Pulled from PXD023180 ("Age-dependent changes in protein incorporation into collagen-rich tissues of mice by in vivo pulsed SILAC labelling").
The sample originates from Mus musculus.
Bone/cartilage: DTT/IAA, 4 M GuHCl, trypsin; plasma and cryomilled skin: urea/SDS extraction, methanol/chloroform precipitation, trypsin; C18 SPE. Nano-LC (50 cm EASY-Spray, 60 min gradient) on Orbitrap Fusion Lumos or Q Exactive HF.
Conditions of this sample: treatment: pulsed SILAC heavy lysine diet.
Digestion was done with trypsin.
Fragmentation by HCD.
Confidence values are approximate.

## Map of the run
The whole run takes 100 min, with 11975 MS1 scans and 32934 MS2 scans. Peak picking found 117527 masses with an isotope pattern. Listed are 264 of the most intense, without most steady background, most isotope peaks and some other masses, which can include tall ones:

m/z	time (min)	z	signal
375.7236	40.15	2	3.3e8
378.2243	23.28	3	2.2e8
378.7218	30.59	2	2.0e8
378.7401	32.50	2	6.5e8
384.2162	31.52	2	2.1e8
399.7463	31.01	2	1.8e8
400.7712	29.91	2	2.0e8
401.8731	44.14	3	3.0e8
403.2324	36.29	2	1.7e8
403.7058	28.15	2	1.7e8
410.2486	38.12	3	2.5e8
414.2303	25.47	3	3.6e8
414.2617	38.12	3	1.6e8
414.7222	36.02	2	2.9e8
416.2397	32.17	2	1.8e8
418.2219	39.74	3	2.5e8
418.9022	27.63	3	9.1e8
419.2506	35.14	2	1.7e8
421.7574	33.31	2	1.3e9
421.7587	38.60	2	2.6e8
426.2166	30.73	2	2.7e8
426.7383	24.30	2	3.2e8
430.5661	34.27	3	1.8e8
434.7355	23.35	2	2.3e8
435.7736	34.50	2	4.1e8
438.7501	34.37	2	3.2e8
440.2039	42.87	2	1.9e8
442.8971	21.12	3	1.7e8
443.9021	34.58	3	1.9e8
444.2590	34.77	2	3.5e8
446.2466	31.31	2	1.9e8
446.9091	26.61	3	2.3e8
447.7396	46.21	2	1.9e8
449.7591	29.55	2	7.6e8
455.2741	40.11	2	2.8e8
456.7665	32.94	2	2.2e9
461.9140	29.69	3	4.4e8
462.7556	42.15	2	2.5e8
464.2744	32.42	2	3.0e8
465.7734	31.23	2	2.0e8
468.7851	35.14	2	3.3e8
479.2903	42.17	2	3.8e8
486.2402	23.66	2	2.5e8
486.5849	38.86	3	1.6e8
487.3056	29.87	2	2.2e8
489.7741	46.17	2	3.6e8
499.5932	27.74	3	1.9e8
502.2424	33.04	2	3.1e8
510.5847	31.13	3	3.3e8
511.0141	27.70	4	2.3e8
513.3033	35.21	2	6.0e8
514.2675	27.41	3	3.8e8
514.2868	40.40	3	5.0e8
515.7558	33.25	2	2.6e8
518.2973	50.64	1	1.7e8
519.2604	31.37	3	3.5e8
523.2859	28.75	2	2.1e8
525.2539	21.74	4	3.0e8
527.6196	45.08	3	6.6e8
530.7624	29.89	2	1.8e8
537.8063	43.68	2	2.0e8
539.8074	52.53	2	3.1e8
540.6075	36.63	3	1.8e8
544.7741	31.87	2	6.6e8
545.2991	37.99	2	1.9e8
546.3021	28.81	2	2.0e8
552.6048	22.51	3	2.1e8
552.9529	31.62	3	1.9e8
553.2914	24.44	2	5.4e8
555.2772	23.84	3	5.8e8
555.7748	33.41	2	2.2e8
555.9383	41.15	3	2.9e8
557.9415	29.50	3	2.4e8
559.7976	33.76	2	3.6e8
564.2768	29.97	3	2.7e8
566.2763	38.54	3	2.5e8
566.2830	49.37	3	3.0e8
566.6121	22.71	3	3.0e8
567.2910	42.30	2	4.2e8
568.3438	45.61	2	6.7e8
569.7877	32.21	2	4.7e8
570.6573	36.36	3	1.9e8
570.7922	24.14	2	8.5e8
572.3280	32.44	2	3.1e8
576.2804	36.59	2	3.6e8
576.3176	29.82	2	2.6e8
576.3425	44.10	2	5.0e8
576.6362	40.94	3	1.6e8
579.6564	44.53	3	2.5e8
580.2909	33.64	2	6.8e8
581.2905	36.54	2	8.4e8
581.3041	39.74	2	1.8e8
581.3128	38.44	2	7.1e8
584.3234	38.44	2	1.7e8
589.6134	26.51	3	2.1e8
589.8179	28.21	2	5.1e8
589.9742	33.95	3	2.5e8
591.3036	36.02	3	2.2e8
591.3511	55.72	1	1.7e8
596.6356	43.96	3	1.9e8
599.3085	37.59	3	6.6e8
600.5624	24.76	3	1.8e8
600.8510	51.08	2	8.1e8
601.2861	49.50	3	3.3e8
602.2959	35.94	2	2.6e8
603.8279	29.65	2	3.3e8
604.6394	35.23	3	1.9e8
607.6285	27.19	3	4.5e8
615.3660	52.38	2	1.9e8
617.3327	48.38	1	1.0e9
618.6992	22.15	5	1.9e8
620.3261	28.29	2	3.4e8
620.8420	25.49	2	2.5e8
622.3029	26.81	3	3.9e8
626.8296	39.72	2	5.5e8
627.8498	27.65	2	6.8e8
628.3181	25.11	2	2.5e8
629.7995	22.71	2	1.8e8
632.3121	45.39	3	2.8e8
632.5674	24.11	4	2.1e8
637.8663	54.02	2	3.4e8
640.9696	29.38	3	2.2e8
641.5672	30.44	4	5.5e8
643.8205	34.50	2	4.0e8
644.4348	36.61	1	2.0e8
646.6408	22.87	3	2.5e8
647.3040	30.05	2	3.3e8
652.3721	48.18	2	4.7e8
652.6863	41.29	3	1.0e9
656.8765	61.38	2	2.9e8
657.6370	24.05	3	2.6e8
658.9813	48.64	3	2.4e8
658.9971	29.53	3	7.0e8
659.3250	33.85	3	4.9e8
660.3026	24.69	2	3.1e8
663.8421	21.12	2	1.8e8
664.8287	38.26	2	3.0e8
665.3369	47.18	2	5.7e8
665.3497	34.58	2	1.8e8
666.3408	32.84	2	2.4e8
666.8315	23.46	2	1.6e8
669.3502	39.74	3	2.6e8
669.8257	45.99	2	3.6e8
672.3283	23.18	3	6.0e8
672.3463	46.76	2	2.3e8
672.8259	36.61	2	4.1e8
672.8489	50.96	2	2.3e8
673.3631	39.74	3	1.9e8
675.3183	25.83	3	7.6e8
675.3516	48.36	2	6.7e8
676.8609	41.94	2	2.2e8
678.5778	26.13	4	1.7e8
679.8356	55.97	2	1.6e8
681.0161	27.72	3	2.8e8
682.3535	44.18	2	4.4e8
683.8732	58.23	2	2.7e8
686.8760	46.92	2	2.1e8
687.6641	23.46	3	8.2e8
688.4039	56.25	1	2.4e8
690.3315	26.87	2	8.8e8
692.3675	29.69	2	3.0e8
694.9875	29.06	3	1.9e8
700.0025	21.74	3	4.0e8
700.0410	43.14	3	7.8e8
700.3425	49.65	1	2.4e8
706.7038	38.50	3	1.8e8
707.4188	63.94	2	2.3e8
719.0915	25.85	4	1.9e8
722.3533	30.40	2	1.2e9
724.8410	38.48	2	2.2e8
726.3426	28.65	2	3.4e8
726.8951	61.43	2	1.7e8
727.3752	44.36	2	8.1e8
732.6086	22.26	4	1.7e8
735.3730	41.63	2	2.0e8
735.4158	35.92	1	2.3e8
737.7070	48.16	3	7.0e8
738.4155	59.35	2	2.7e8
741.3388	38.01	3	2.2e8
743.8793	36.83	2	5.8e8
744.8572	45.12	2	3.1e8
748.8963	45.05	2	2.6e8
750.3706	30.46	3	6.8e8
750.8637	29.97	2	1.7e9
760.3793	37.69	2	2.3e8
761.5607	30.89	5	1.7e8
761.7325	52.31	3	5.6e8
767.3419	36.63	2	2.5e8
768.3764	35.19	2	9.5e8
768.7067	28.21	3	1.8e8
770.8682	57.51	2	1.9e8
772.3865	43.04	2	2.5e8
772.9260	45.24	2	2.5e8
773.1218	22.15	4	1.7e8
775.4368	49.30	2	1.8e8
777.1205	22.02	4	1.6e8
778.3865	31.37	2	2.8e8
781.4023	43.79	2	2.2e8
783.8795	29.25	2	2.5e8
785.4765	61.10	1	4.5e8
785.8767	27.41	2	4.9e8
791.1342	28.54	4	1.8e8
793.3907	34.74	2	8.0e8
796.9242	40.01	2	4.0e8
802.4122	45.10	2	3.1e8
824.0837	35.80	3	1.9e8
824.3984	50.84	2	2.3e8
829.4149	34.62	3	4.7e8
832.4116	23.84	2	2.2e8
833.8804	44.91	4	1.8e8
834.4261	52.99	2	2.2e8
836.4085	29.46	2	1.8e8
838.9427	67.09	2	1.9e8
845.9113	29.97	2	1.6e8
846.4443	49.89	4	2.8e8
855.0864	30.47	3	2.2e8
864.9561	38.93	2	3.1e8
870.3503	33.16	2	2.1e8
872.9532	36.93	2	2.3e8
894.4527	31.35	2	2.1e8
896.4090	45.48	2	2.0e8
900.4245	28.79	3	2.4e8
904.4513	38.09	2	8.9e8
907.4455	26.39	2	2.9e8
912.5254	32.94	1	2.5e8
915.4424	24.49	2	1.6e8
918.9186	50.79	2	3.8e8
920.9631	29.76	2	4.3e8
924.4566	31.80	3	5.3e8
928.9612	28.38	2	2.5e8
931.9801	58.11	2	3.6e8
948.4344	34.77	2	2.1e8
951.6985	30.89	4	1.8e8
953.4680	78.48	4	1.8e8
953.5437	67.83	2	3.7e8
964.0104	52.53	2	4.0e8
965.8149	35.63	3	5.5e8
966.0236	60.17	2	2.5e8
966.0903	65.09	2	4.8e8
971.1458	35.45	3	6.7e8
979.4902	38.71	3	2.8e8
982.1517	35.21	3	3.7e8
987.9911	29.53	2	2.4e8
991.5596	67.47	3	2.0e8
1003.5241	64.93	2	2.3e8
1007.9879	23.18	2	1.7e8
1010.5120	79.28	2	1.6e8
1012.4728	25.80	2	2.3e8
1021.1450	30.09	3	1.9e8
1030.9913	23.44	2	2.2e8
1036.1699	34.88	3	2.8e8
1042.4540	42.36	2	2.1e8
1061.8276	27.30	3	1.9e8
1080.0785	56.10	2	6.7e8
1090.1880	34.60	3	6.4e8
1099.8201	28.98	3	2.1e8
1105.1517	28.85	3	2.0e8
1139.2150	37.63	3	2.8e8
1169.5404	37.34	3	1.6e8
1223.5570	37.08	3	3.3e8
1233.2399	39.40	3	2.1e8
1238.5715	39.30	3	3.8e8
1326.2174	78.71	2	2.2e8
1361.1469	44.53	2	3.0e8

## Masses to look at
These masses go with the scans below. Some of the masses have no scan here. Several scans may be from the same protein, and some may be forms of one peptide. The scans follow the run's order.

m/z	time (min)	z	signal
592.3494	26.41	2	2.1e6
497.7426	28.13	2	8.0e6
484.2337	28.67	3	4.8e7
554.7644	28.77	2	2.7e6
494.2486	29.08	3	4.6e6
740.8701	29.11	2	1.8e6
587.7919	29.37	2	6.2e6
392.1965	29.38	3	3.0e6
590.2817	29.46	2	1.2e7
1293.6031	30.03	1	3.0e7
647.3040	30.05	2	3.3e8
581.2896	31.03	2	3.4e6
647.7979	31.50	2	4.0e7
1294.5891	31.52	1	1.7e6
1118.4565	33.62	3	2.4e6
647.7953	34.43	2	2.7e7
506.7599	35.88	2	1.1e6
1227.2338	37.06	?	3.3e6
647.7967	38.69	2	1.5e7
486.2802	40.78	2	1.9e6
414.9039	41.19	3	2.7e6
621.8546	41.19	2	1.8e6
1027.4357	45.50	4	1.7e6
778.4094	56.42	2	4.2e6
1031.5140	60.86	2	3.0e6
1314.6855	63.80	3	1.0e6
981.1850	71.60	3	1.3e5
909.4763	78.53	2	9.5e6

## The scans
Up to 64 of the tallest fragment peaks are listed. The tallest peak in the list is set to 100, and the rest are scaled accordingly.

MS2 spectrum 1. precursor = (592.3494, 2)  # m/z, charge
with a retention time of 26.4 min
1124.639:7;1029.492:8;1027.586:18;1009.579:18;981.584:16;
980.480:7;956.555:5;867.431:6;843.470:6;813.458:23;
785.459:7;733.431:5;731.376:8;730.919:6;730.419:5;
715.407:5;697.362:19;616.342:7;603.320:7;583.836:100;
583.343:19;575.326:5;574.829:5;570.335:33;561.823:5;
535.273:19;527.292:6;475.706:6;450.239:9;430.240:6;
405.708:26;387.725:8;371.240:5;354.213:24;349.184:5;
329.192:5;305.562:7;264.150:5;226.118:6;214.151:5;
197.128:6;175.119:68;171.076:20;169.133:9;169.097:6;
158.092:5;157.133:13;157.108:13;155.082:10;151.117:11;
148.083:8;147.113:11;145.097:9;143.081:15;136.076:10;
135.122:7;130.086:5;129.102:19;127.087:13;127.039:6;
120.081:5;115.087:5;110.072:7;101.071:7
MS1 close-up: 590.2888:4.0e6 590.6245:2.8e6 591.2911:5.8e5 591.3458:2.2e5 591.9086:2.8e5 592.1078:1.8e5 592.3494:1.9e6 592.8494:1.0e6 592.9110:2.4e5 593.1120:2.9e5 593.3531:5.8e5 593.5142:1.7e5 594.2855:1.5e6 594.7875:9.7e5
Interpretation: RALQVSGTPVR
ID confidence: 0.99
Alternatives: none
From: Serine protease HTRA3 (Htra3, Q9D236)
Peaks accounted for:
m/z 583.836: prec-NH3 2+
m/z 175.119: y1
m/z 354.213: y3-NH3
m/z 813.458: b8
m/z 583.343: prec-H2O 2+
m/z 1009.579: b10
m/z 1027.586: y10
m/z 981.584: a10
m/z 157.108: y1-H2O
m/z 785.459: a8
m/z 101.071: immonium Q
m/z 616.342: y6
m/z 843.470: y8
m/z 956.555: y9
m/z 715.407: y7
m/z 371.240: y3
m/z 158.092: y1-NH3

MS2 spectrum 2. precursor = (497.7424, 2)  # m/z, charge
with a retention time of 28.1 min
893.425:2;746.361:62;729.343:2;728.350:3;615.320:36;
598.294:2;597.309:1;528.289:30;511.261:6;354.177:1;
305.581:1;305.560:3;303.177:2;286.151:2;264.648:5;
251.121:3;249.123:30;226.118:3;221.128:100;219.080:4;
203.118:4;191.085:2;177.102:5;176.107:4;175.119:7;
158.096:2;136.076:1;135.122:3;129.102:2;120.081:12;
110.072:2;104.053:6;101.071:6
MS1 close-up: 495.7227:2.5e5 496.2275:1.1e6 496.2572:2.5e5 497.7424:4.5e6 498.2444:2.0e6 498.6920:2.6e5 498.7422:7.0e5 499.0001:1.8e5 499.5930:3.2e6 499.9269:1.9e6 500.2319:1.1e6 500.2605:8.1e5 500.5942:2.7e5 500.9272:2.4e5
Interpretation: TFMSPQQR
ID confidence: 0.99
Alternatives: none
From: Matrix Gla protein (Mgp, P19788)
Peaks accounted for:
m/z 221.128: a2
m/z 746.361: y6
m/z 615.320: y5
m/z 249.123: b2
m/z 528.289: y4
m/z 120.081: immonium F
m/z 175.119: y1
m/z 101.071: immonium Q
m/z 511.261: y4-NH3
m/z 104.053: immonium M
m/z 264.648: y4 2+
m/z 219.080: internal MS
m/z 226.118: internal PQ
m/z 728.350: y6-H2O
m/z 893.425: y7
m/z 191.085: internal MS-CO
m/z 303.177: y2
m/z 286.151: y2-NH3
m/z 598.294: y5-NH3
m/z 354.177: internal PQQ
m/z 597.309: y5-H2O

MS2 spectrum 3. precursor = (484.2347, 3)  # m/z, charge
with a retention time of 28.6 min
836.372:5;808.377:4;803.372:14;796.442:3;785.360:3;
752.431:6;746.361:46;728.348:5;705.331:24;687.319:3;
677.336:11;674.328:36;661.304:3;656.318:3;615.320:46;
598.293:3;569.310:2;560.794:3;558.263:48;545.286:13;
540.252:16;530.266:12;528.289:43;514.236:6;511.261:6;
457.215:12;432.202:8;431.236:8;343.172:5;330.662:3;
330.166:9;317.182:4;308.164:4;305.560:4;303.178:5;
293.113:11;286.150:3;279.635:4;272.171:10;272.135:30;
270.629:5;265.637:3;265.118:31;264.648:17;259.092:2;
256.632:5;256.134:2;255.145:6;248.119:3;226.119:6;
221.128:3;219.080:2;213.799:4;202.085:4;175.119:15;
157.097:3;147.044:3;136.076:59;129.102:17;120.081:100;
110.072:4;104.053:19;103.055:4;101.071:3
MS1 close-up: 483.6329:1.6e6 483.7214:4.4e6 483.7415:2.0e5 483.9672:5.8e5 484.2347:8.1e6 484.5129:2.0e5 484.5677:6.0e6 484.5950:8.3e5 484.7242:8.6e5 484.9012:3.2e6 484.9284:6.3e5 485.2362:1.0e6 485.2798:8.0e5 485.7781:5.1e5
Compared with scan 2, the neutral mass is about 456.21 Da heavier. Recurring here: that scan's y1, y2, y4, y4 2+, y5 and y6. Moved by the same mass: that scan's b2 to 705.331 (b6 here).
Interpretation: RN(deam)ANTFMSPQQR
ID confidence: 0.90
Alternatives: none
From: Matrix Gla protein (Mgp, P19788)
Peaks accounted for:
m/z 120.081: immonium F
m/z 558.263: b5
m/z 615.320: y5
m/z 746.361: y6
m/z 528.289: y4
m/z 272.135: b2
m/z 705.331: b6
m/z 104.053: immonium M
m/z 264.648: y4 2+
m/z 540.252: b5-H2O
m/z 175.119: y1
m/z 457.215: b4
m/z 530.266: a5
m/z 677.336: a6
m/z 432.202: y11 3+
m/z 431.236: y3
m/z 226.119: internal PQ
m/z 511.261: y4-NH3
m/z 343.172: b3
m/z 728.348: y6-H2O
m/z 270.629: b5-H2O 2+
m/z 303.178: y2
m/z 836.372: b7
m/z 308.164: y5 2+
m/z 808.377: a7
m/z 279.635: b5 2+
m/z 598.293: y5-NH3
m/z 286.150: y2-NH3
m/z 101.071: immonium Q
m/z 687.319: b6-H2O
m/z 256.134: y4-NH3 2+
m/z 219.080: internal MS

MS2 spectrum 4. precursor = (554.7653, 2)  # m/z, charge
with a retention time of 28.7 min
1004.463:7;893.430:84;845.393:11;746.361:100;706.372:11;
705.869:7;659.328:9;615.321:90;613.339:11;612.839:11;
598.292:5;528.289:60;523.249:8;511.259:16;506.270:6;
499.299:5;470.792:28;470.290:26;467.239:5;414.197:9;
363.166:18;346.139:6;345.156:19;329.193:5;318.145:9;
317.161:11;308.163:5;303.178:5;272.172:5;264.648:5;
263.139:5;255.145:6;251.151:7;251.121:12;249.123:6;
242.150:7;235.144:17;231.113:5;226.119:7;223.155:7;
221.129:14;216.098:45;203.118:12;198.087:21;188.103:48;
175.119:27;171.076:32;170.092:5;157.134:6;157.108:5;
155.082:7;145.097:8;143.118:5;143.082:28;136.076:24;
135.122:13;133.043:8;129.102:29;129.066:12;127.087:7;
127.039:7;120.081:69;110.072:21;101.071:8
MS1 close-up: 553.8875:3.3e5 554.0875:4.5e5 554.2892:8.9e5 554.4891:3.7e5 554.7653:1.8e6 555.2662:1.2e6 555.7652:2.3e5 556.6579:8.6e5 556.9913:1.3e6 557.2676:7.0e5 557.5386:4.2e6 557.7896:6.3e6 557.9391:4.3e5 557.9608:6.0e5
Relative to scan 2, the neutral mass is about 114.05 Da heavier. Shared peaks include that scan's y1, y2, y4, y4 2+, y5, y6 and y7. Moved by the same mass: that scan's b2 to 363.166 (b3 here).
Interpretation: NTFMSPQQR
ID confidence: 0.99
Alternatives: none
From: Matrix Gla protein (Mgp, P19788)
Peaks accounted for:
m/z 746.361: y6
m/z 615.321: y5
m/z 893.430: y7
m/z 120.081: immonium F
m/z 528.289: y4
m/z 188.103: a2
m/z 216.098: b2
m/z 175.119: y1
m/z 198.087: b2-H2O
m/z 345.156: b3-H2O
m/z 363.166: b3
m/z 511.259: y4-NH3
m/z 221.129: internal TF-CO
m/z 101.071: immonium Q
m/z 226.119: internal PQ
m/z 249.123: internal TF
m/z 346.139: b3-NH3
m/z 231.113: internal TF-H2O
m/z 303.178: y2
m/z 598.292: y5-NH3
m/z 157.108: y1-H2O
m/z 308.163: y5 2+
m/z 264.648: y4 2+

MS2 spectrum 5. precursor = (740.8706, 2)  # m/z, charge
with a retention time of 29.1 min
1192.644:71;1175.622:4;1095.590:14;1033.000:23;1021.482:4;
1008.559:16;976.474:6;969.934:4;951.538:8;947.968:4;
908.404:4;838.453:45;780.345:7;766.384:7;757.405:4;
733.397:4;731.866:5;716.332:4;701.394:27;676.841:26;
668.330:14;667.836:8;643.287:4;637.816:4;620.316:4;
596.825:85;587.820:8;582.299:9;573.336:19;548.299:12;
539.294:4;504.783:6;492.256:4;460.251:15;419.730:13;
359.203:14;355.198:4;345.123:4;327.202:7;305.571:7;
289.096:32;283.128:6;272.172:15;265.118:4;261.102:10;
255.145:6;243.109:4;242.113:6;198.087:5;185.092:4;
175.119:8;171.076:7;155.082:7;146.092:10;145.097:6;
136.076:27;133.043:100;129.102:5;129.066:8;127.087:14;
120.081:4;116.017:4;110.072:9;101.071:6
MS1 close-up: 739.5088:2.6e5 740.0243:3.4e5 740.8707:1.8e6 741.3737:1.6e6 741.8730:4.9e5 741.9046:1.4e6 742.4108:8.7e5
Interpretation: GAC(cam)PSGLHQLTSPR
ID confidence: 0.99
Alternatives: none
From: Serine protease HTRA3 (Htra3, Q9D236)
Peaks accounted for:
m/z 133.043: immonium C(cam)
m/z 596.825: y11 2+
m/z 1192.644: y11
m/z 838.453: y7
m/z 289.096: b3
m/z 701.394: y6
m/z 676.841: y12 2+
m/z 573.336: y5
m/z 1008.559: y9
m/z 460.251: y4
m/z 272.172: y2
m/z 668.330: y12-NH3 2+
m/z 359.203: y3
m/z 1095.590: y10
m/z 419.730: y7 2+
m/z 548.299: y10 2+
m/z 261.102: a3
m/z 110.072: immonium H
m/z 175.119: y1
m/z 129.066: b2
m/z 667.836: y12-H2O 2+
m/z 951.538: y8
m/z 587.820: y11-H2O 2+
m/z 780.345: b8
m/z 255.145: y2-NH3
m/z 101.071: a2
m/z 242.113: internal PSG
m/z 504.783: y9 2+
m/z 731.866: prec-H2O 2+
m/z 908.404: b9
m/z 345.123: internal C(cam)PS
m/z 643.287: b7
m/z 1175.622: y11-NH3
m/z 620.316: internal PSGLHQ
m/z 539.294: y10-H2O 2+
m/z 355.198: internal PSGL
m/z 1021.482: b10
m/z 492.256: internal PSGLH
m/z 185.092: internal PS

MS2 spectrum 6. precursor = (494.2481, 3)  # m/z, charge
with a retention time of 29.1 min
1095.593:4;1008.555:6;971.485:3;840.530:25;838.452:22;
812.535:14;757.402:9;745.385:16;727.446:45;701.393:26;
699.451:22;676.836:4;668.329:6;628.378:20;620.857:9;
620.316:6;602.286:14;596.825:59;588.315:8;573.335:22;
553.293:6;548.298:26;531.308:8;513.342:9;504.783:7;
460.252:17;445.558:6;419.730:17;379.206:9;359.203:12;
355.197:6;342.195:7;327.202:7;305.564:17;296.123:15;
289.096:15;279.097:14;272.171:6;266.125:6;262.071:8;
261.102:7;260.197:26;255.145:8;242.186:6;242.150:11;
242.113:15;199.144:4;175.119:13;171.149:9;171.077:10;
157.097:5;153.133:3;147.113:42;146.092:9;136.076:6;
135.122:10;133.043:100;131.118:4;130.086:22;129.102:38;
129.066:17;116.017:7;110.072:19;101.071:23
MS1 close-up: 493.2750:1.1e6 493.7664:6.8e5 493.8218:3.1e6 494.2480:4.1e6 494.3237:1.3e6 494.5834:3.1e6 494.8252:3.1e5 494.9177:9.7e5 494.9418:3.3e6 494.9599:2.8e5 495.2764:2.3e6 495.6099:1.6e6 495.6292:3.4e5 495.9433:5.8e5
Same neutral mass as scan 5, at another charge and at about the same time. Recurring here: scan 5's y7, y7 2+, y9, y9 2+, y10, y10 2+, y11 2+ and y12 2+.
Interpretation: GAC(cam)PSGLHQLTSPR
ID confidence: 0.99
Alternatives: none
From: Serine protease HTRA3 (Htra3, Q9D236)
Peaks accounted for:
m/z 133.043: immonium C(cam)
m/z 596.825: y11 2+
m/z 548.298: y10 2+
m/z 701.393: y6
m/z 101.071: a2
m/z 573.335: y5
m/z 838.452: y7
m/z 110.072: immonium H
m/z 460.252: y4
m/z 129.066: b2
m/z 419.730: y7 2+
m/z 289.096: b3
m/z 242.113: internal PSG
m/z 175.119: y1
m/z 359.203: y3
m/z 379.206: internal LHQ
m/z 255.145: y2-NH3
m/z 588.315: y11-NH3 2+
m/z 504.783: y9 2+
m/z 342.195: y6-H2O 2+
m/z 261.102: a3
m/z 272.171: y2
m/z 620.316: internal PSGLHQ
m/z 668.329: y12-NH3 2+
m/z 355.197: internal PSGL
m/z 1008.555: y9
m/z 676.836: y12 2+
m/z 1095.593: y10

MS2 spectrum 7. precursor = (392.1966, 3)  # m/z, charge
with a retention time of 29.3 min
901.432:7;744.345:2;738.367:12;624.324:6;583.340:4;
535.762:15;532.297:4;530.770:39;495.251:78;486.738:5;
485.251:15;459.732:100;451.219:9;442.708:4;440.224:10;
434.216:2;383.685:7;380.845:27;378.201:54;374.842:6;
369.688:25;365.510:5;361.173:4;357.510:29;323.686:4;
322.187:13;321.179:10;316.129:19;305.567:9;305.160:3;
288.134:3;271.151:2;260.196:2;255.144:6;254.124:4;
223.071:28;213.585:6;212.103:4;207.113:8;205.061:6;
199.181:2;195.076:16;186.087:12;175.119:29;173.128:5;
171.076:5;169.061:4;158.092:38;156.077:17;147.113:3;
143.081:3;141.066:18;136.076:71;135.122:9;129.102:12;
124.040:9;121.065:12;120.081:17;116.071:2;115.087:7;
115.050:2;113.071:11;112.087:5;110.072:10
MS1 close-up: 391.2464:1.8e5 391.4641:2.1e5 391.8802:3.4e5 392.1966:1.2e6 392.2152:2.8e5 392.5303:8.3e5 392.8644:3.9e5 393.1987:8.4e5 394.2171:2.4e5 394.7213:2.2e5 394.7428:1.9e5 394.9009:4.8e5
Interpretation: NAAYNRYFR
ID confidence: 0.99
Alternatives: none
From: Matrix Gla protein (Mgp, P19788)
Peaks accounted for:
m/z 459.732: y6 2+
m/z 495.251: y7 2+
m/z 136.076: immonium Y
m/z 378.201: y5 2+
m/z 530.770: y8 2+
m/z 158.092: a2
m/z 175.119: y1
m/z 369.688: y5-NH3 2+
m/z 120.081: immonium F
m/z 485.251: y3
m/z 322.187: y2
m/z 186.087: b2
m/z 738.367: y5-NH3
m/z 321.179: y4 2+
m/z 451.219: y6-NH3 2+
m/z 901.432: y6-NH3
m/z 115.087: internal AA-CO
m/z 624.324: y4-NH3
m/z 486.738: y7-NH3 2+
m/z 112.087: immonium R-NH3
m/z 169.061: b2-NH3
m/z 305.160: y2-NH3
m/z 143.081: internal AA
m/z 271.151: internal NR
m/z 434.216: internal YNR

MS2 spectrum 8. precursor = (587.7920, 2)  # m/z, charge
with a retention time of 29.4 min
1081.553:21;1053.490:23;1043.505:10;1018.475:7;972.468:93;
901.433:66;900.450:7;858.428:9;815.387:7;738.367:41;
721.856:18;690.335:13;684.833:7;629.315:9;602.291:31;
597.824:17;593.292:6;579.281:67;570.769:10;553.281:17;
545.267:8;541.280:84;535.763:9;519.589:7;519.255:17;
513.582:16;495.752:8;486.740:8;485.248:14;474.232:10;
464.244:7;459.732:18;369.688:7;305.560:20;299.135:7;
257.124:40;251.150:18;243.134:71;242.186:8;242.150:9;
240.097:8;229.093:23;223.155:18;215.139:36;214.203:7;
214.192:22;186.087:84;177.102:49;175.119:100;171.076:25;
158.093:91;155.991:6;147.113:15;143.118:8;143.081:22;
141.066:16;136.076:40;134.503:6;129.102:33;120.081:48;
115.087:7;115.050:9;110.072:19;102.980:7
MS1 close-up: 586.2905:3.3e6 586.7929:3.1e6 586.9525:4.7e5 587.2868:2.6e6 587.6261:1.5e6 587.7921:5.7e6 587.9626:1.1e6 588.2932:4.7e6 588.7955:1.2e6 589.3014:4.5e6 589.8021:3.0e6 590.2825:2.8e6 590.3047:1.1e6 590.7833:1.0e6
The same neutral mass as scan 7, in a different charge state and at about the same time. The peaks in common include scan 7's b2, y1, y3 and y6 2+.
Interpretation: NAAYNRYFR
ID confidence: 0.95
Alternatives: none
From: Matrix Gla protein (Mgp, P19788)
Peaks accounted for:
m/z 175.119: y1
m/z 972.468: y7-NH3
m/z 158.093: a2
m/z 186.087: b2
m/z 579.281: prec-NH3 2+
m/z 901.433: y6-NH3
m/z 120.081: immonium F
m/z 738.367: y5-NH3
m/z 136.076: immonium Y
m/z 257.124: b3
m/z 143.081: internal AA
m/z 459.732: y6 2+
m/z 485.248: y3
m/z 690.335: b6
m/z 1043.505: y8-NH3
m/z 486.740: y7-NH3 2+
m/z 240.097: b3-NH3
m/z 115.087: internal AA-CO
m/z 369.688: y5-NH3 2+

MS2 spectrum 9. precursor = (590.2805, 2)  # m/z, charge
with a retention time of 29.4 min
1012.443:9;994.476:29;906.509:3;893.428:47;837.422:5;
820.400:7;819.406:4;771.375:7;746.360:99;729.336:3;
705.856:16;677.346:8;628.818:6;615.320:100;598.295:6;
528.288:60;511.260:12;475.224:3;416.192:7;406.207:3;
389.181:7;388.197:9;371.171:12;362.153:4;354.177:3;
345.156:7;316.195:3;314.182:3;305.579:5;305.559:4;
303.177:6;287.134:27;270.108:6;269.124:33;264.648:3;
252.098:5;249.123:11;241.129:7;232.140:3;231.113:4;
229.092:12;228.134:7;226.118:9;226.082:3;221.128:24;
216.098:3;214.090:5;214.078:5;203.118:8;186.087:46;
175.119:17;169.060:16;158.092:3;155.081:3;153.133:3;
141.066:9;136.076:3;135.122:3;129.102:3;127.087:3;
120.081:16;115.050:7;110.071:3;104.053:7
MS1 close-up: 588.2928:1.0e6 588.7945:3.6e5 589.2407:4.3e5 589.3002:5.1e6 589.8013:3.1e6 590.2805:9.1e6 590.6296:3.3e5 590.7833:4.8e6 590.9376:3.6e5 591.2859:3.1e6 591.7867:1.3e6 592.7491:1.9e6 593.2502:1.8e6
Against scan 4, this peptide measures about 71.03 Da heavier. The peaks in common include scan 4's y1, y2, y4, y5, y6 and y7. Moved by the same mass: that scan's b2 to 287.134 (b3 here).
Interpretation: ANTFMSPQQR
ID confidence: 0.99
Alternatives: none
From: Matrix Gla protein (Mgp, P19788)
Peaks accounted for:
m/z 615.320: y5
m/z 746.360: y6
m/z 528.288: y4
m/z 893.428: y7
m/z 186.087: b2
m/z 269.124: b3-H2O
m/z 994.476: y8
m/z 287.134: b3
m/z 221.128: internal TF-CO
m/z 175.119: y1
m/z 169.060: b2-NH3
m/z 120.081: immonium F
m/z 511.260: y4-NH3
m/z 249.123: internal TF
m/z 226.118: internal PQ
m/z 416.192: b4-H2O
m/z 104.053: immonium M
m/z 598.295: y5-NH3
m/z 303.177: y2
m/z 270.108: b3-NH3
m/z 231.113: internal TF-H2O
m/z 158.092: a2
m/z 216.098: internal NT
m/z 729.336: y6-NH3
m/z 354.177: internal PQQ

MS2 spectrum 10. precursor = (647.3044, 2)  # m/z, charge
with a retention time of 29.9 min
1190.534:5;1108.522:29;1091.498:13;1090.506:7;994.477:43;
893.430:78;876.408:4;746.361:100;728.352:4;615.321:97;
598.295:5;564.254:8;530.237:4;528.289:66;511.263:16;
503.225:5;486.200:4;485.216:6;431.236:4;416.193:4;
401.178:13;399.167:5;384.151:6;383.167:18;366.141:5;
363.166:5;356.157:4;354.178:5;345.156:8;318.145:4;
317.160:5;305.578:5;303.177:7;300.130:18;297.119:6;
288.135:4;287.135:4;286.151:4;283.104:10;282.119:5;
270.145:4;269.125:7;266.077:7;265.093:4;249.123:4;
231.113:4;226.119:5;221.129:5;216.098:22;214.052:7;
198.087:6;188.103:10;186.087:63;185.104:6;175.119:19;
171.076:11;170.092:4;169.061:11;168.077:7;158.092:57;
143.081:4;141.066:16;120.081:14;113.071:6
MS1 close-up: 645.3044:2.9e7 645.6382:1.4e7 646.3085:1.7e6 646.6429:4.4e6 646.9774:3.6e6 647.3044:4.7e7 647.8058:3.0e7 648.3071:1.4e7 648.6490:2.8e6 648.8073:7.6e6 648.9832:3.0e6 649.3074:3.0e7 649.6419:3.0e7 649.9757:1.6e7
Compared with scan 9, this peptide measures about 114.05 Da heavier. Recurring here: scan 9's y1, y2, y4, y5, y6, y7 and y8. Moved by the same mass: scan 9's b2 to 300.130 (b3 here), b3 to 401.178 (b4 here).
Interpretation: NANTFMSPQQR
ID confidence: 0.99
Alternatives: none
From: Matrix Gla protein (Mgp, P19788)
Peaks accounted for:
m/z 746.361: y6
m/z 615.321: y5
m/z 893.430: y7
m/z 528.289: y4
m/z 186.087: b2
m/z 158.092: a2
m/z 994.477: y8
m/z 1108.522: y9
m/z 216.098: internal NT
m/z 175.119: y1
m/z 383.167: b4-H2O
m/z 300.130: b3
m/z 511.263: y4-NH3
m/z 120.081: immonium F
m/z 1091.498: y9-NH3
m/z 401.178: b4
m/z 169.061: b2-NH3
m/z 283.104: b3-NH3
m/z 188.103: internal NT-CO
m/z 345.156: internal NTF-H2O
m/z 1090.506: y9-H2O
m/z 303.177: y2
m/z 269.125: internal ANT-H2O
m/z 168.077: b2-H2O
m/z 384.151: b4-NH3
m/z 198.087: internal NT-H2O
m/z 598.295: y5-NH3
m/z 363.166: internal NTF
m/z 226.119: internal PQ
m/z 282.119: b3-H2O
m/z 354.178: internal PQQ
m/z 221.129: internal TF-CO
m/z 530.237: b5-H2O
m/z 287.135: internal ANT
m/z 286.151: y2-NH3
m/z 431.236: y3
m/z 249.123: internal TF
m/z 728.352: y6-H2O
m/z 231.113: internal TF-H2O
m/z 876.408: y7-NH3

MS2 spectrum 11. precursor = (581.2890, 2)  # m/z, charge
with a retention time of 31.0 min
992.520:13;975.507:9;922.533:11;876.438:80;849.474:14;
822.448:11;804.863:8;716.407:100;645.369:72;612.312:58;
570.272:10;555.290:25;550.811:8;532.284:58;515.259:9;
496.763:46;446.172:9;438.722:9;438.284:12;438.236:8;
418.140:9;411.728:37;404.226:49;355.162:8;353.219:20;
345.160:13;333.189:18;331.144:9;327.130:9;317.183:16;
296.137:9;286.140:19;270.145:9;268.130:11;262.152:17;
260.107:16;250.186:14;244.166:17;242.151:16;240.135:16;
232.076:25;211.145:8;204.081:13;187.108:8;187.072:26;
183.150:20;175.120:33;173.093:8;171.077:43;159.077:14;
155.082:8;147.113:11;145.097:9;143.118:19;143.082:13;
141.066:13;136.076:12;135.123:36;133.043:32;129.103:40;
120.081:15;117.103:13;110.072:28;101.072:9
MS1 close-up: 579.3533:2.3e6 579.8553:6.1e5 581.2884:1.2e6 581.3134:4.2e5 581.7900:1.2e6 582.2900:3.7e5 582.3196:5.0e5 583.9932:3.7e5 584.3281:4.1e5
Interpretation: ADVC(cam)ALQAASR
ID confidence: 0.99
Alternatives: none
From: Serine protease HTRA3 (Htra3, Q9D236)
Peaks accounted for:
m/z 716.407: y7
m/z 876.438: y8
m/z 645.369: y6
m/z 532.284: y5
m/z 404.226: y4
m/z 175.120: y1
m/z 133.043: immonium C(cam)
m/z 187.072: b2
m/z 286.140: b3
m/z 333.189: y3
m/z 262.152: y2
m/z 159.077: a2
m/z 345.160: internal C(cam)AL
m/z 268.130: b3-H2O
m/z 438.722: y8 2+
m/z 101.072: immonium Q
m/z 331.144: internal VC(cam)A
m/z 515.259: y5-NH3
m/z 975.507: y9
m/z 446.172: b4

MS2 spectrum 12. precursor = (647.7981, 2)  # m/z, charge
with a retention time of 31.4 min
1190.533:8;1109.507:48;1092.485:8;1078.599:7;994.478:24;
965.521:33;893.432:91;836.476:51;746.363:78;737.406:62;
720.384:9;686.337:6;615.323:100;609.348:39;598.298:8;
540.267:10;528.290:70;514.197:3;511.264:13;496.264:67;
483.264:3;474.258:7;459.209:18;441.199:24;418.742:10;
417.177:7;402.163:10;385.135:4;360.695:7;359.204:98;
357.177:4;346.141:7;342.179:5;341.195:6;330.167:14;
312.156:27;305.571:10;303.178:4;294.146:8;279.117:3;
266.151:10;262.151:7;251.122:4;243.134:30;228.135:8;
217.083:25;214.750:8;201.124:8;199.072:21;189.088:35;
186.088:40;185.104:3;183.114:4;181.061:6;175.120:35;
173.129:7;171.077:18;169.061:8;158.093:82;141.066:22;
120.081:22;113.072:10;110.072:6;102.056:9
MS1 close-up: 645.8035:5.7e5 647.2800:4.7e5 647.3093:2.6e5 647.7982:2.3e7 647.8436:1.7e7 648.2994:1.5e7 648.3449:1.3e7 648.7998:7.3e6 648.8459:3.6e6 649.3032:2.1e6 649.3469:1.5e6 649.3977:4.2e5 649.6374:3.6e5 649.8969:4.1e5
Against scan 10, this peptide measures about 0.99 Da heavier. Recurring here: scan 10's b2, y1, y2, y4, y5, y6, y7 and y8. Moved by the same mass: scan 10's b4 to 402.163, y9 to 1109.507.
Interpretation: NAN(deam)TFMSPQQR
ID confidence: 0.99
Alternatives: none
From: Matrix Gla protein (Mgp, P19788)
Peaks accounted for:
m/z 615.323: y5
m/z 893.432: y7
m/z 158.093: a2
m/z 746.363: y6
m/z 528.290: y4
m/z 1109.507: y9
m/z 186.088: b2
m/z 189.088: internal N(deam)T-CO
m/z 175.120: y1
m/z 217.083: internal N(deam)T
m/z 994.478: y8
m/z 120.081: immonium F
m/z 199.072: internal N(deam)T-H2O
m/z 511.264: y4-NH3
m/z 402.163: b4
m/z 169.061: b2-NH3
m/z 1092.485: y9-NH3
m/z 598.298: y5-NH3
m/z 251.122: internal FM-CO
m/z 303.178: y2
m/z 385.135: b4-NH3
m/z 279.117: internal FM

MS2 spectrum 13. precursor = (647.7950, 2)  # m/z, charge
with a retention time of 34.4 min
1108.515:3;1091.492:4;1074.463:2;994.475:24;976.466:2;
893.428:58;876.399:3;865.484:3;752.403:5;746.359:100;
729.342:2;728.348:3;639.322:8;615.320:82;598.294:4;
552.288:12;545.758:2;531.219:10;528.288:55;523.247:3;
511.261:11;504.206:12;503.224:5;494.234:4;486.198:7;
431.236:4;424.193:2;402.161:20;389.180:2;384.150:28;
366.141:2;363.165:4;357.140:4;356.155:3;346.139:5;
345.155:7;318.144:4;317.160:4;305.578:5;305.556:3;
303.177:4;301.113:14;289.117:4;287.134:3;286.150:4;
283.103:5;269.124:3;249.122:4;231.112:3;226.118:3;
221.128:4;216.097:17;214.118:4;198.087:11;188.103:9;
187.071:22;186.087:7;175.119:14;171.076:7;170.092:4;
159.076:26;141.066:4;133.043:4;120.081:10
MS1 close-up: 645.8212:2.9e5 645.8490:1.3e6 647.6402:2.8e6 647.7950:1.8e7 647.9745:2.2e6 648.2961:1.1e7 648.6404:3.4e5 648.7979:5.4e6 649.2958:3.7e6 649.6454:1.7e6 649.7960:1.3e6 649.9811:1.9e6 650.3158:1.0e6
Same precursor as scan 12, but 3 min later. A modification may sit on another residue here, which would move the fragments between the two sites. Shared peaks include scan 12's b4, y1, y2, y4, y5, y6, y7 and y8.
Interpretation: N(deam)ANTFMSPQQR
ID confidence: 0.99
Alternatives: none
From: Matrix Gla protein (Mgp, P19788)
Peaks accounted for:
m/z 746.359: y6
m/z 615.320: y5
m/z 893.428: y7
m/z 528.288: y4
m/z 384.150: b4-H2O
m/z 159.076: a2
m/z 994.475: y8
m/z 187.071: b2
m/z 402.161: b4
m/z 216.097: internal NT
m/z 301.113: b3
m/z 175.119: y1
m/z 198.087: internal NT-H2O
m/z 511.261: y4-NH3
m/z 531.219: b5-H2O
m/z 120.081: immonium F
m/z 188.103: internal NT-CO
m/z 186.087: internal AN
m/z 345.155: internal NTF-H2O
m/z 283.103: b3-H2O
m/z 598.294: y5-NH3
m/z 286.150: y2-NH3
m/z 363.165: internal NTF
m/z 221.128: internal TF-CO
m/z 1091.492: y9-NH3
m/z 303.177: y2
m/z 431.236: y3
m/z 249.122: internal TF
m/z 226.118: internal PQ
m/z 269.124: internal ANT-H2O
m/z 1108.515: y9
m/z 231.112: internal TF-H2O
m/z 728.348: y6-H2O
m/z 287.134: internal ANT
m/z 876.399: y7-NH3
m/z 545.758: y9-H2O 2+
m/z 976.466: y8-H2O

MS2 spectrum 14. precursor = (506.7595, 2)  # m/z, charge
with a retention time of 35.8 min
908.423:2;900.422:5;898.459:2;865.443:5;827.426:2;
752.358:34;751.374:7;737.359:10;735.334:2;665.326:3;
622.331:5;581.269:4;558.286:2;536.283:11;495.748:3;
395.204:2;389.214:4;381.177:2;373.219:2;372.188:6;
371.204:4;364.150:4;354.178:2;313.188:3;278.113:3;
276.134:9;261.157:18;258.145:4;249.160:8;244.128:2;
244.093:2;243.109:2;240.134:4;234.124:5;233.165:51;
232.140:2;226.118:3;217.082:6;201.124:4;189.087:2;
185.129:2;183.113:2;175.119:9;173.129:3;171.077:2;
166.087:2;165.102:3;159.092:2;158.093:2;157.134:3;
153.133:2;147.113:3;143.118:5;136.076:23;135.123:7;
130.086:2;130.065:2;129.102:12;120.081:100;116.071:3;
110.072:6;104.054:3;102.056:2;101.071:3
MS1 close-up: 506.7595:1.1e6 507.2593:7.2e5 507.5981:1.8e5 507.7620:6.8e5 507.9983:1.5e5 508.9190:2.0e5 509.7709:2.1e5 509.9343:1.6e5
Interpretation: FLSEFQNK
ID confidence: 0.99
Alternatives: none
From: Serine protease HTRA3 (Htra3, Q9D236)
Peaks accounted for:
m/z 120.081: immonium F
m/z 233.165: a2
m/z 752.358: b6
m/z 261.157: b2
m/z 129.102: y1-H2O
m/z 536.283: y4
m/z 276.134: internal FQ
m/z 217.082: internal SE
m/z 372.188: y3-NH3
m/z 865.443: y7
m/z 201.124: internal LS
m/z 364.150: internal SEF
m/z 371.204: y3-H2O
m/z 389.214: y3
m/z 173.129: internal LS-CO
m/z 147.113: y1
m/z 101.071: immonium Q
m/z 665.326: y5
m/z 243.109: internal QN
m/z 735.334: b6-NH3
m/z 102.056: immonium E
m/z 244.128: y2-NH3
m/z 130.086: y1-NH3
m/z 189.087: internal SE-CO
m/z 183.113: internal LS-H2O

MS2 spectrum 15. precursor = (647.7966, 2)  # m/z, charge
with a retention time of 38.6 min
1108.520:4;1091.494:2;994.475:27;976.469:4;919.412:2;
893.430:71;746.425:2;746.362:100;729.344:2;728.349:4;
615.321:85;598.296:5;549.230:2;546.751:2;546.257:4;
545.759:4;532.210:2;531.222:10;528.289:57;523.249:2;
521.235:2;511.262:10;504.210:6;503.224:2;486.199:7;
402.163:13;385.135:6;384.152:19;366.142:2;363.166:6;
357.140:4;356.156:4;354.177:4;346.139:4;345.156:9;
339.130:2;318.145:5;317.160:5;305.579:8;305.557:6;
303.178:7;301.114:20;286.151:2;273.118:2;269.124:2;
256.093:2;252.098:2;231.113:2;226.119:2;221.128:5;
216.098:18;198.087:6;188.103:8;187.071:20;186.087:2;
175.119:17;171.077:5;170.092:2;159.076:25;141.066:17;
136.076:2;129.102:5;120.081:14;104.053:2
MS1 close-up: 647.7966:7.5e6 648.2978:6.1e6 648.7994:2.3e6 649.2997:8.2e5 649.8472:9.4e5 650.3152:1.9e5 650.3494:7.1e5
Same precursor as scan 12, but 7 min later. A modification may sit on another residue here, which would move the fragments between the two sites. Recurring here: that scan's b4, y1, y2, y4, y5, y6, y7 and y8.
Interpretation: N(deam)ANTFMSPQQR
ID confidence: 0.98
Alternatives: none
From: Matrix Gla protein (Mgp, P19788)
Peaks accounted for:
m/z 746.362: y6
m/z 615.321: y5
m/z 893.430: y7
m/z 528.289: y4
m/z 994.475: y8
m/z 159.076: a2
m/z 187.071: b2
m/z 301.114: b3
m/z 384.152: b4-H2O
m/z 216.098: internal NT
m/z 175.119: y1
m/z 120.081: immonium F
m/z 402.163: b4
m/z 531.222: b5-H2O
m/z 511.262: y4-NH3
m/z 345.156: internal NTF-H2O
m/z 188.103: internal NT-CO
m/z 303.178: y2
m/z 198.087: internal NT-H2O
m/z 385.135: b4-NH3
m/z 363.166: internal NTF
m/z 598.296: y5-NH3
m/z 546.257: y9-H2O 2+ isotope
m/z 976.469: y8-H2O
m/z 1108.520: y9
m/z 354.177: internal PQQ
m/z 545.759: y9-H2O 2+
m/z 728.349: y6-H2O
m/z 104.053: immonium M
m/z 286.151: y2-NH3
m/z 273.118: a3
m/z 186.087: internal AN
m/z 521.235: a5
m/z 549.230: b5
m/z 226.119: internal PQ
m/z 532.210: b5-NH3
m/z 1091.494: y9-NH3

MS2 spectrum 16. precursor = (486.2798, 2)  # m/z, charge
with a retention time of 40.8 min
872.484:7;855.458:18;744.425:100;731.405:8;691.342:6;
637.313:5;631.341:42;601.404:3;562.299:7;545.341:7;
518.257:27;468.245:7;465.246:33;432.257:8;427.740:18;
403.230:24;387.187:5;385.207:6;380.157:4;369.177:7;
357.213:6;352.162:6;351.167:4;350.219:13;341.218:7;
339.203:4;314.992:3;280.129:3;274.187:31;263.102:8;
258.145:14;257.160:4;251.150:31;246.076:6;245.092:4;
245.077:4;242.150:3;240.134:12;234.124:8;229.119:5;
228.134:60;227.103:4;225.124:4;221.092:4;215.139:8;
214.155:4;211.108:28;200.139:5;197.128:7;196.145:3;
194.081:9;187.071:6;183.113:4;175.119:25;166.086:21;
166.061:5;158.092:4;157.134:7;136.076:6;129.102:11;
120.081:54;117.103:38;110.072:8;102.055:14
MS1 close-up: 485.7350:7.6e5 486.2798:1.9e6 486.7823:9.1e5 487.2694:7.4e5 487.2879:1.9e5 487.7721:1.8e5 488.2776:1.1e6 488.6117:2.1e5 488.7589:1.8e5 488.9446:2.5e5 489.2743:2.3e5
Interpretation: VQLLDEVR
ID confidence: 0.99
Alternatives: none
From: EMILIN-3 (Emilin3, P59900)
Peaks accounted for:
m/z 744.425: y6
m/z 228.134: b2
m/z 631.341: y5
m/z 274.187: y2
m/z 211.108: b2-NH3
m/z 518.257: y4
m/z 175.119: y1
m/z 403.230: y3
m/z 855.458: y7-NH3
m/z 427.740: y7-H2O 2+
m/z 102.055: immonium E
m/z 341.218: b3
m/z 872.484: y7
m/z 229.119: internal LD
m/z 200.139: a2
m/z 214.155: internal QL-CO
m/z 257.160: y2-NH3
m/z 245.077: internal DE
m/z 158.092: y1-NH3
m/z 242.150: internal QL

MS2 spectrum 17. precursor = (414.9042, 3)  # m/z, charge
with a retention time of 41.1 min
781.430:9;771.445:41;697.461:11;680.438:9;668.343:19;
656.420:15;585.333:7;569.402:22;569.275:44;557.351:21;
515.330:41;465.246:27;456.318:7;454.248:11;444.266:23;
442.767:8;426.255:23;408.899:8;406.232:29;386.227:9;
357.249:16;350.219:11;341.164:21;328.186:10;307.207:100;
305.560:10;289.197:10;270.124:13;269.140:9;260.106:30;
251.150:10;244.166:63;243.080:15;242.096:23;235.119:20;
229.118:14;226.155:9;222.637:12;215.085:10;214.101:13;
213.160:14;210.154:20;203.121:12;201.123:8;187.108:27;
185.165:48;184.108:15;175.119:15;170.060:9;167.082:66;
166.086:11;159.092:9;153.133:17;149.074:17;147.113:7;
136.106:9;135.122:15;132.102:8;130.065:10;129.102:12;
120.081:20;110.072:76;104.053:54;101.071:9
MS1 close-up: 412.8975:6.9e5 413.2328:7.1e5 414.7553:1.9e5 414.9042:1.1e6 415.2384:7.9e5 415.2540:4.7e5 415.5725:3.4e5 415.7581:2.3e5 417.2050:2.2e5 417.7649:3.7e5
Interpretation: QMVIDVLHPGK(+6)
ID confidence: 0.99
Alternatives: none
From: Small ribosomal subunit protein eS24 (Rps24, P62849)
Peaks accounted for:
m/z 307.207: y3
m/z 110.072: immonium H
m/z 104.053: immonium M
m/z 185.165: internal VI-CO
m/z 569.275: b5-H2O
m/z 771.445: y7
m/z 260.106: b2
m/z 465.246: internal DVLH
m/z 444.266: y4
m/z 242.096: b2-H2O
m/z 426.255: y4-H2O
m/z 341.164: b3-H2O
m/z 557.351: y5
m/z 210.154: y2
m/z 235.119: internal HP
m/z 668.343: b6-H2O
m/z 153.133: y1
m/z 656.420: y6
m/z 135.122: y1-H2O
m/z 243.080: b2-NH3
m/z 229.118: internal ID
m/z 213.160: internal VI
m/z 222.637: y4 2+
m/z 454.248: b4-H2O
m/z 350.219: internal VLH
m/z 328.186: internal VID
m/z 251.150: internal LH
m/z 289.197: y3-H2O
m/z 781.430: b7-H2O
m/z 136.106: y1-NH3
m/z 101.071: a1
m/z 386.227: y7 2+
m/z 201.123: internal ID-CO
m/z 442.767: y8 2+
m/z 408.899: prec-H2O 3+

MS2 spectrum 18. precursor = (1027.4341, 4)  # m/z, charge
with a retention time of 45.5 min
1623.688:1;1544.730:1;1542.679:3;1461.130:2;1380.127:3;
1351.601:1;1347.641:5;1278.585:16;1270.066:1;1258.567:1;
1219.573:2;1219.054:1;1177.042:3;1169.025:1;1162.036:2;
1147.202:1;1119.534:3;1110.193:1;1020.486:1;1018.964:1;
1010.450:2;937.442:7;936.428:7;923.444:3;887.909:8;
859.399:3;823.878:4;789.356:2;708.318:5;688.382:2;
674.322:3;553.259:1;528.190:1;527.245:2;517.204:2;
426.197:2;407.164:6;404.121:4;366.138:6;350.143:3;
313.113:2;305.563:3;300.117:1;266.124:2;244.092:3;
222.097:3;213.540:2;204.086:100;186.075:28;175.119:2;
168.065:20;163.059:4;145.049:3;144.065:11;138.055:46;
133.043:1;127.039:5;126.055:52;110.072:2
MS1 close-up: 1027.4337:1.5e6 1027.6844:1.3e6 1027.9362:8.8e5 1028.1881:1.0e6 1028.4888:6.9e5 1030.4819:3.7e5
Interpretation: none found

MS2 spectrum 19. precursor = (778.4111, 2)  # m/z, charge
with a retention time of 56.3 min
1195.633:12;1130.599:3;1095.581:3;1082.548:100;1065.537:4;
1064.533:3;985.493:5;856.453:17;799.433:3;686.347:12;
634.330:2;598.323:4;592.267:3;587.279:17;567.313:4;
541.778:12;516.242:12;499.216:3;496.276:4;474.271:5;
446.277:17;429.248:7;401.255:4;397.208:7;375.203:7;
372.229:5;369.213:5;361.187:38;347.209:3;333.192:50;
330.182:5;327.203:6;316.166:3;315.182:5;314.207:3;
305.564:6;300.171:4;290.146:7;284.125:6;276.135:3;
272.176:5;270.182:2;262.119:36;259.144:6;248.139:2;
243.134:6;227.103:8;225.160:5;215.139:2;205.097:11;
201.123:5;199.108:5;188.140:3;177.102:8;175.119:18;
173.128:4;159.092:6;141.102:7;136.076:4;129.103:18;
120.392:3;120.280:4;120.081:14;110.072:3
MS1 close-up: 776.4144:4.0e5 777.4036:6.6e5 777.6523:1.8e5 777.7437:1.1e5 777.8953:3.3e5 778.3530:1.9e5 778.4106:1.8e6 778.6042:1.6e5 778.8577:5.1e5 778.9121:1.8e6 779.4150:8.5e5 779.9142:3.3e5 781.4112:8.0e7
Interpretation: GFGVIPEGLVAPEDR
ID confidence: 0.99
Alternatives: none
From: EMILIN-3 (Emilin3, P59900)
Peaks accounted for:
m/z 1082.548: y10
m/z 333.192: a4
m/z 361.187: b4
m/z 262.119: b3
m/z 175.119: y1
m/z 446.277: a5
m/z 587.279: y5
m/z 856.453: y8
m/z 120.081: immonium F
m/z 516.242: y4
m/z 541.778: y10 2+
m/z 1195.633: y11
m/z 686.347: y6
m/z 205.097: b2
m/z 177.102: a2
m/z 227.103: internal PE
m/z 290.146: y2
m/z 397.208: internal IPEG
m/z 284.125: internal PEG
m/z 985.493: y9
m/z 474.271: b5
m/z 199.108: internal PE-CO
m/z 567.313: internal PEGLVA
m/z 496.276: internal PEGLV
m/z 598.323: y11 2+
m/z 799.433: y7
m/z 1064.533: y10-H2O
m/z 499.216: y4-NH3
m/z 270.182: internal GVI

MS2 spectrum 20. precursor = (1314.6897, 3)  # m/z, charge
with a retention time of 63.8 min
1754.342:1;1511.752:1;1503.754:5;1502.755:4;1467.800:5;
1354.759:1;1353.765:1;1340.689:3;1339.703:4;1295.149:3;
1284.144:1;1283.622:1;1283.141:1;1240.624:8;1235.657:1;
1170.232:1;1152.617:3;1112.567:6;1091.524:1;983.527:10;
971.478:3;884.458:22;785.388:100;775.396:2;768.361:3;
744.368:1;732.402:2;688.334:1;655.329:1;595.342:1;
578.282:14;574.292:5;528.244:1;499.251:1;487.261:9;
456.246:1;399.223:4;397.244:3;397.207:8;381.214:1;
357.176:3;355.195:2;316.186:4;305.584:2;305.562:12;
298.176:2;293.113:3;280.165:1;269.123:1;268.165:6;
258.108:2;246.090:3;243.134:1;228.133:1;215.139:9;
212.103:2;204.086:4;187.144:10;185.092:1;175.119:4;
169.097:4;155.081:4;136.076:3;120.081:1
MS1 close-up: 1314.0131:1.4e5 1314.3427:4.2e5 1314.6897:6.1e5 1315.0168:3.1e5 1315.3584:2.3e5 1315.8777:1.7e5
Interpretation: TITPSLVEELKAANPDFPAVSSGIYVQEVVPNSPSQR as its M+2 isotope
ID confidence: 0.90
Alternatives: none
From: Serine protease HTRA3 (Htra3, Q9D236)
Peaks accounted for:
m/z 785.388: y7
m/z 884.458: y8
m/z 187.144: a2
m/z 983.527: y9
m/z 487.261: y4
m/z 215.139: b2
m/z 1240.624: y11
m/z 268.165: internal PAV
m/z 1112.567: y10
m/z 1503.754: y13 isotope
m/z 1467.800: b14
m/z 574.292: y5
m/z 1339.703: y12
m/z 1502.755: y13
m/z 316.186: b3
m/z 169.097: internal PA
m/z 399.223: internal ITPS
m/z 175.119: y1
m/z 768.361: y7-NH3
m/z 357.176: internal VQE
m/z 397.244: internal PSLV
m/z 136.076: immonium Y
m/z 298.176: b3-H2O
m/z 212.103: internal NP
m/z 355.195: internal PAVS
m/z 258.108: internal QE
m/z 499.251: internal PAVSSG
m/z 1354.759: b13 isotope
m/z 688.334: y6
m/z 1353.765: b13
m/z 228.133: internal VQ
m/z 595.342: b6-H2O
m/z 120.081: immonium F
m/z 655.329: internal PSLVEE
m/z 185.092: internal PS
m/z 243.134: internal EL
m/z 456.246: internal VQEV
m/z 528.244: internal PDFPA

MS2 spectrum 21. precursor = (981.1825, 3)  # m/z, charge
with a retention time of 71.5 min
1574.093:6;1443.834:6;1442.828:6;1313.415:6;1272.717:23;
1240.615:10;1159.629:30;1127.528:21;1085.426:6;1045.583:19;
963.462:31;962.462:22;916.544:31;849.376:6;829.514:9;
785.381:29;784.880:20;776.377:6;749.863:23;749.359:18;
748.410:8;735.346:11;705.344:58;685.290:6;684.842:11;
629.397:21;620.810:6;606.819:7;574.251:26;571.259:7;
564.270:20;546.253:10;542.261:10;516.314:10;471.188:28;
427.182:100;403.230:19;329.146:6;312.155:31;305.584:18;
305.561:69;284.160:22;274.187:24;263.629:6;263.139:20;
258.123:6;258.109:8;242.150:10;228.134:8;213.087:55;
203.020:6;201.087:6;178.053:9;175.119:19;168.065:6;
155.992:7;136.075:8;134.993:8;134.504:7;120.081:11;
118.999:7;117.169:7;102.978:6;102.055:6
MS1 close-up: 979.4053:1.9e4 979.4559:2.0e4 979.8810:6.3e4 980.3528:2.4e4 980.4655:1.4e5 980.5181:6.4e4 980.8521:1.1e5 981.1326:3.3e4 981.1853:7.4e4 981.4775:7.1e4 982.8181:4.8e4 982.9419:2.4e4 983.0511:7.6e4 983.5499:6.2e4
Interpretation: VN(deam)GRPLADSSELQEAVLNESSLLLEVR as its M+2 isotope
ID confidence: 0.90
Alternatives: none
From: Serine protease HTRA3 (Htra3, Q9D236)
Peaks accounted for:
m/z 916.544: y8
m/z 1159.629: y10
m/z 785.381: b15 2+ isotope
m/z 274.187: y2
m/z 1272.717: y11
m/z 749.863: b14 2+ isotope
m/z 629.397: y5
m/z 1127.528: b11
m/z 564.270: b11 2+
m/z 263.139: b5 2+
m/z 784.880: b15 2+
m/z 1045.583: y9
m/z 175.119: y1
m/z 403.230: y3
m/z 749.359: b14 2+
m/z 684.842: b13 2+
m/z 516.314: y4
m/z 1240.615: b12
m/z 829.514: y7
m/z 329.146: internal QEA
m/z 102.055: immonium E
m/z 1443.834: y13 isotope
m/z 1442.828: y13
m/z 620.810: b12 2+

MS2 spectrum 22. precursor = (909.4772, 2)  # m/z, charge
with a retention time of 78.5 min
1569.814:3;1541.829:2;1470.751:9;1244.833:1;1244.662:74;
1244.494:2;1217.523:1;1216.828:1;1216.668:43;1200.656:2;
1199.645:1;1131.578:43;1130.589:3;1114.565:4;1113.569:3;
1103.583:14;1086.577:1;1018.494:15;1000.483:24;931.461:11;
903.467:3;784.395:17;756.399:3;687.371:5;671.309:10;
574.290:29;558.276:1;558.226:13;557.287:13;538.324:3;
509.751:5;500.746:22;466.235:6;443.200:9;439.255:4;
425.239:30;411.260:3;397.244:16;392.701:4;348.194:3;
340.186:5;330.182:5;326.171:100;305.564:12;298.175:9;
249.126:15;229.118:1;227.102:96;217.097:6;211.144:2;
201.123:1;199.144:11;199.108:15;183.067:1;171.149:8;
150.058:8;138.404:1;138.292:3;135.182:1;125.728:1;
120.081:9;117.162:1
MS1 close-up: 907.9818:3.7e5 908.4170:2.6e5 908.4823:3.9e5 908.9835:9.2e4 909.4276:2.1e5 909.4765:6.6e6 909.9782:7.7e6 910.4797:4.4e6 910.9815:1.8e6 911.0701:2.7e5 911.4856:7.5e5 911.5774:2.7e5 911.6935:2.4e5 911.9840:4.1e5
Interpretation: RGNDDLLFSIIPEVVM
ID confidence: 0.99
Alternatives: none
From: Serine protease HTRA3 (Htra3, Q9D236)
Peaks accounted for:
m/z 326.171: internal PEV
m/z 227.102: internal PE
m/z 1244.662: b11
m/z 1216.668: a11
m/z 1131.578: b10
m/z 425.239: internal PEVV
m/z 574.290: y5
m/z 1000.483: b9-H2O
m/z 500.746: b9-H2O 2+
m/z 784.395: b7
m/z 249.126: y2
m/z 199.108: internal PE-CO
m/z 1018.494: b9
m/z 1103.583: a10
m/z 558.226: b5
m/z 557.287: b10-H2O 2+
m/z 199.144: internal VV
m/z 931.461: b8
m/z 671.309: b6
m/z 1470.751: b13
m/z 120.081: immonium F
m/z 443.200: b4
m/z 171.149: internal VV-CO
m/z 150.058: y1
m/z 466.235: b8 2+
m/z 509.751: b9 2+
m/z 330.182: y3-H2O
m/z 340.186: internal IPE
m/z 687.371: y6
m/z 439.255: internal IPEV
m/z 1114.565: b10-H2O isotope
m/z 1113.569: b10-H2O
m/z 348.194: y3
m/z 903.467: a8
m/z 1569.814: b14
m/z 411.260: internal SIIP
m/z 756.399: a7
m/z 211.144: internal IP
m/z 1541.829: a14
m/z 229.118: internal DL
m/z 201.123: internal SI

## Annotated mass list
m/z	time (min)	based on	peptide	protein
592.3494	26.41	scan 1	RALQVSGTPVR	Htra3
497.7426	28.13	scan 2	TFMSPQQR	Mgp
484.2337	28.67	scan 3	RN(deam)ANTFMSPQQR	Mgp
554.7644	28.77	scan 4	NTFMSPQQR	Mgp
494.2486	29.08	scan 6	GAC(cam)PSGLHQLTSPR	Htra3
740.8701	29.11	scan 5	GAC(cam)PSGLHQLTSPR	Htra3
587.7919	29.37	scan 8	NAAYNRYFR	Mgp
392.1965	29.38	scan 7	NAAYNRYFR	Mgp
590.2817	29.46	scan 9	ANTFMSPQQR	Mgp
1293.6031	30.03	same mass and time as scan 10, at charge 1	NANTFMSPQQR	Mgp
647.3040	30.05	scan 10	NANTFMSPQQR	Mgp
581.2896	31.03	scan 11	ADVC(cam)ALQAASR	Htra3
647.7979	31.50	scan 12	NAN(deam)TFMSPQQR	Mgp
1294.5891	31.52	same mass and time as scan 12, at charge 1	NAN(deam)TFMSPQQR	Mgp
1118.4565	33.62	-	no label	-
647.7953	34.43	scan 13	N(deam)ANTFMSPQQR	Mgp
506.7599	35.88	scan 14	FLSEFQNK	Htra3
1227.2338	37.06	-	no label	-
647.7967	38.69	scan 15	N(deam)ANTFMSPQQR	Mgp
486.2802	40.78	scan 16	VQLLDEVR	Emilin3
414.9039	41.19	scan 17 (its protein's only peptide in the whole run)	QMVIDVLHPGK(+6)	Rps24 (rests on one peptide)
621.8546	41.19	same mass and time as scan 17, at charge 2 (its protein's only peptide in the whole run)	QMVIDVLHPGK(+6)	Rps24 (rests on one peptide)
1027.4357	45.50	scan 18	no label	-
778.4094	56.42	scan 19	GFGVIPEGLVAPEDR	Emilin3
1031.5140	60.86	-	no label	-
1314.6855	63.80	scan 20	TITPSLVEELKAANPDFPAVSSGIYVQEVVPNSPSQR as its M+2 isotope	Htra3
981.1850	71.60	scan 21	VN(deam)GRPLADSSELQEAVLNESSLLLEVR as its M+2 isotope	Htra3
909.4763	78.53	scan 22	RGNDDLLFSIIPEVVM	Htra3

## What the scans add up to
- Scans 1, 5, 6, 11, 14, 20, 21 and 22: 7 peptides of Serine protease HTRA3 (Htra3, Q9D236). These scans cover residues 104-125, 130-143, 346-353, 369-405 and 417-459 of its 459 residues.
- Scans 2, 3, 4, 7, 8, 9, 10, 12, 13 and 15: 6 peptides of Matrix Gla protein (Mgp, P19788). These scans cover residues 38-49 and 89-97 of its 104 residues.
- Scans 16 and 19: 2 peptides of EMILIN-3 (Emilin3, P59900). These scans cover residues 218-232 and 259-266 of its 758 residues.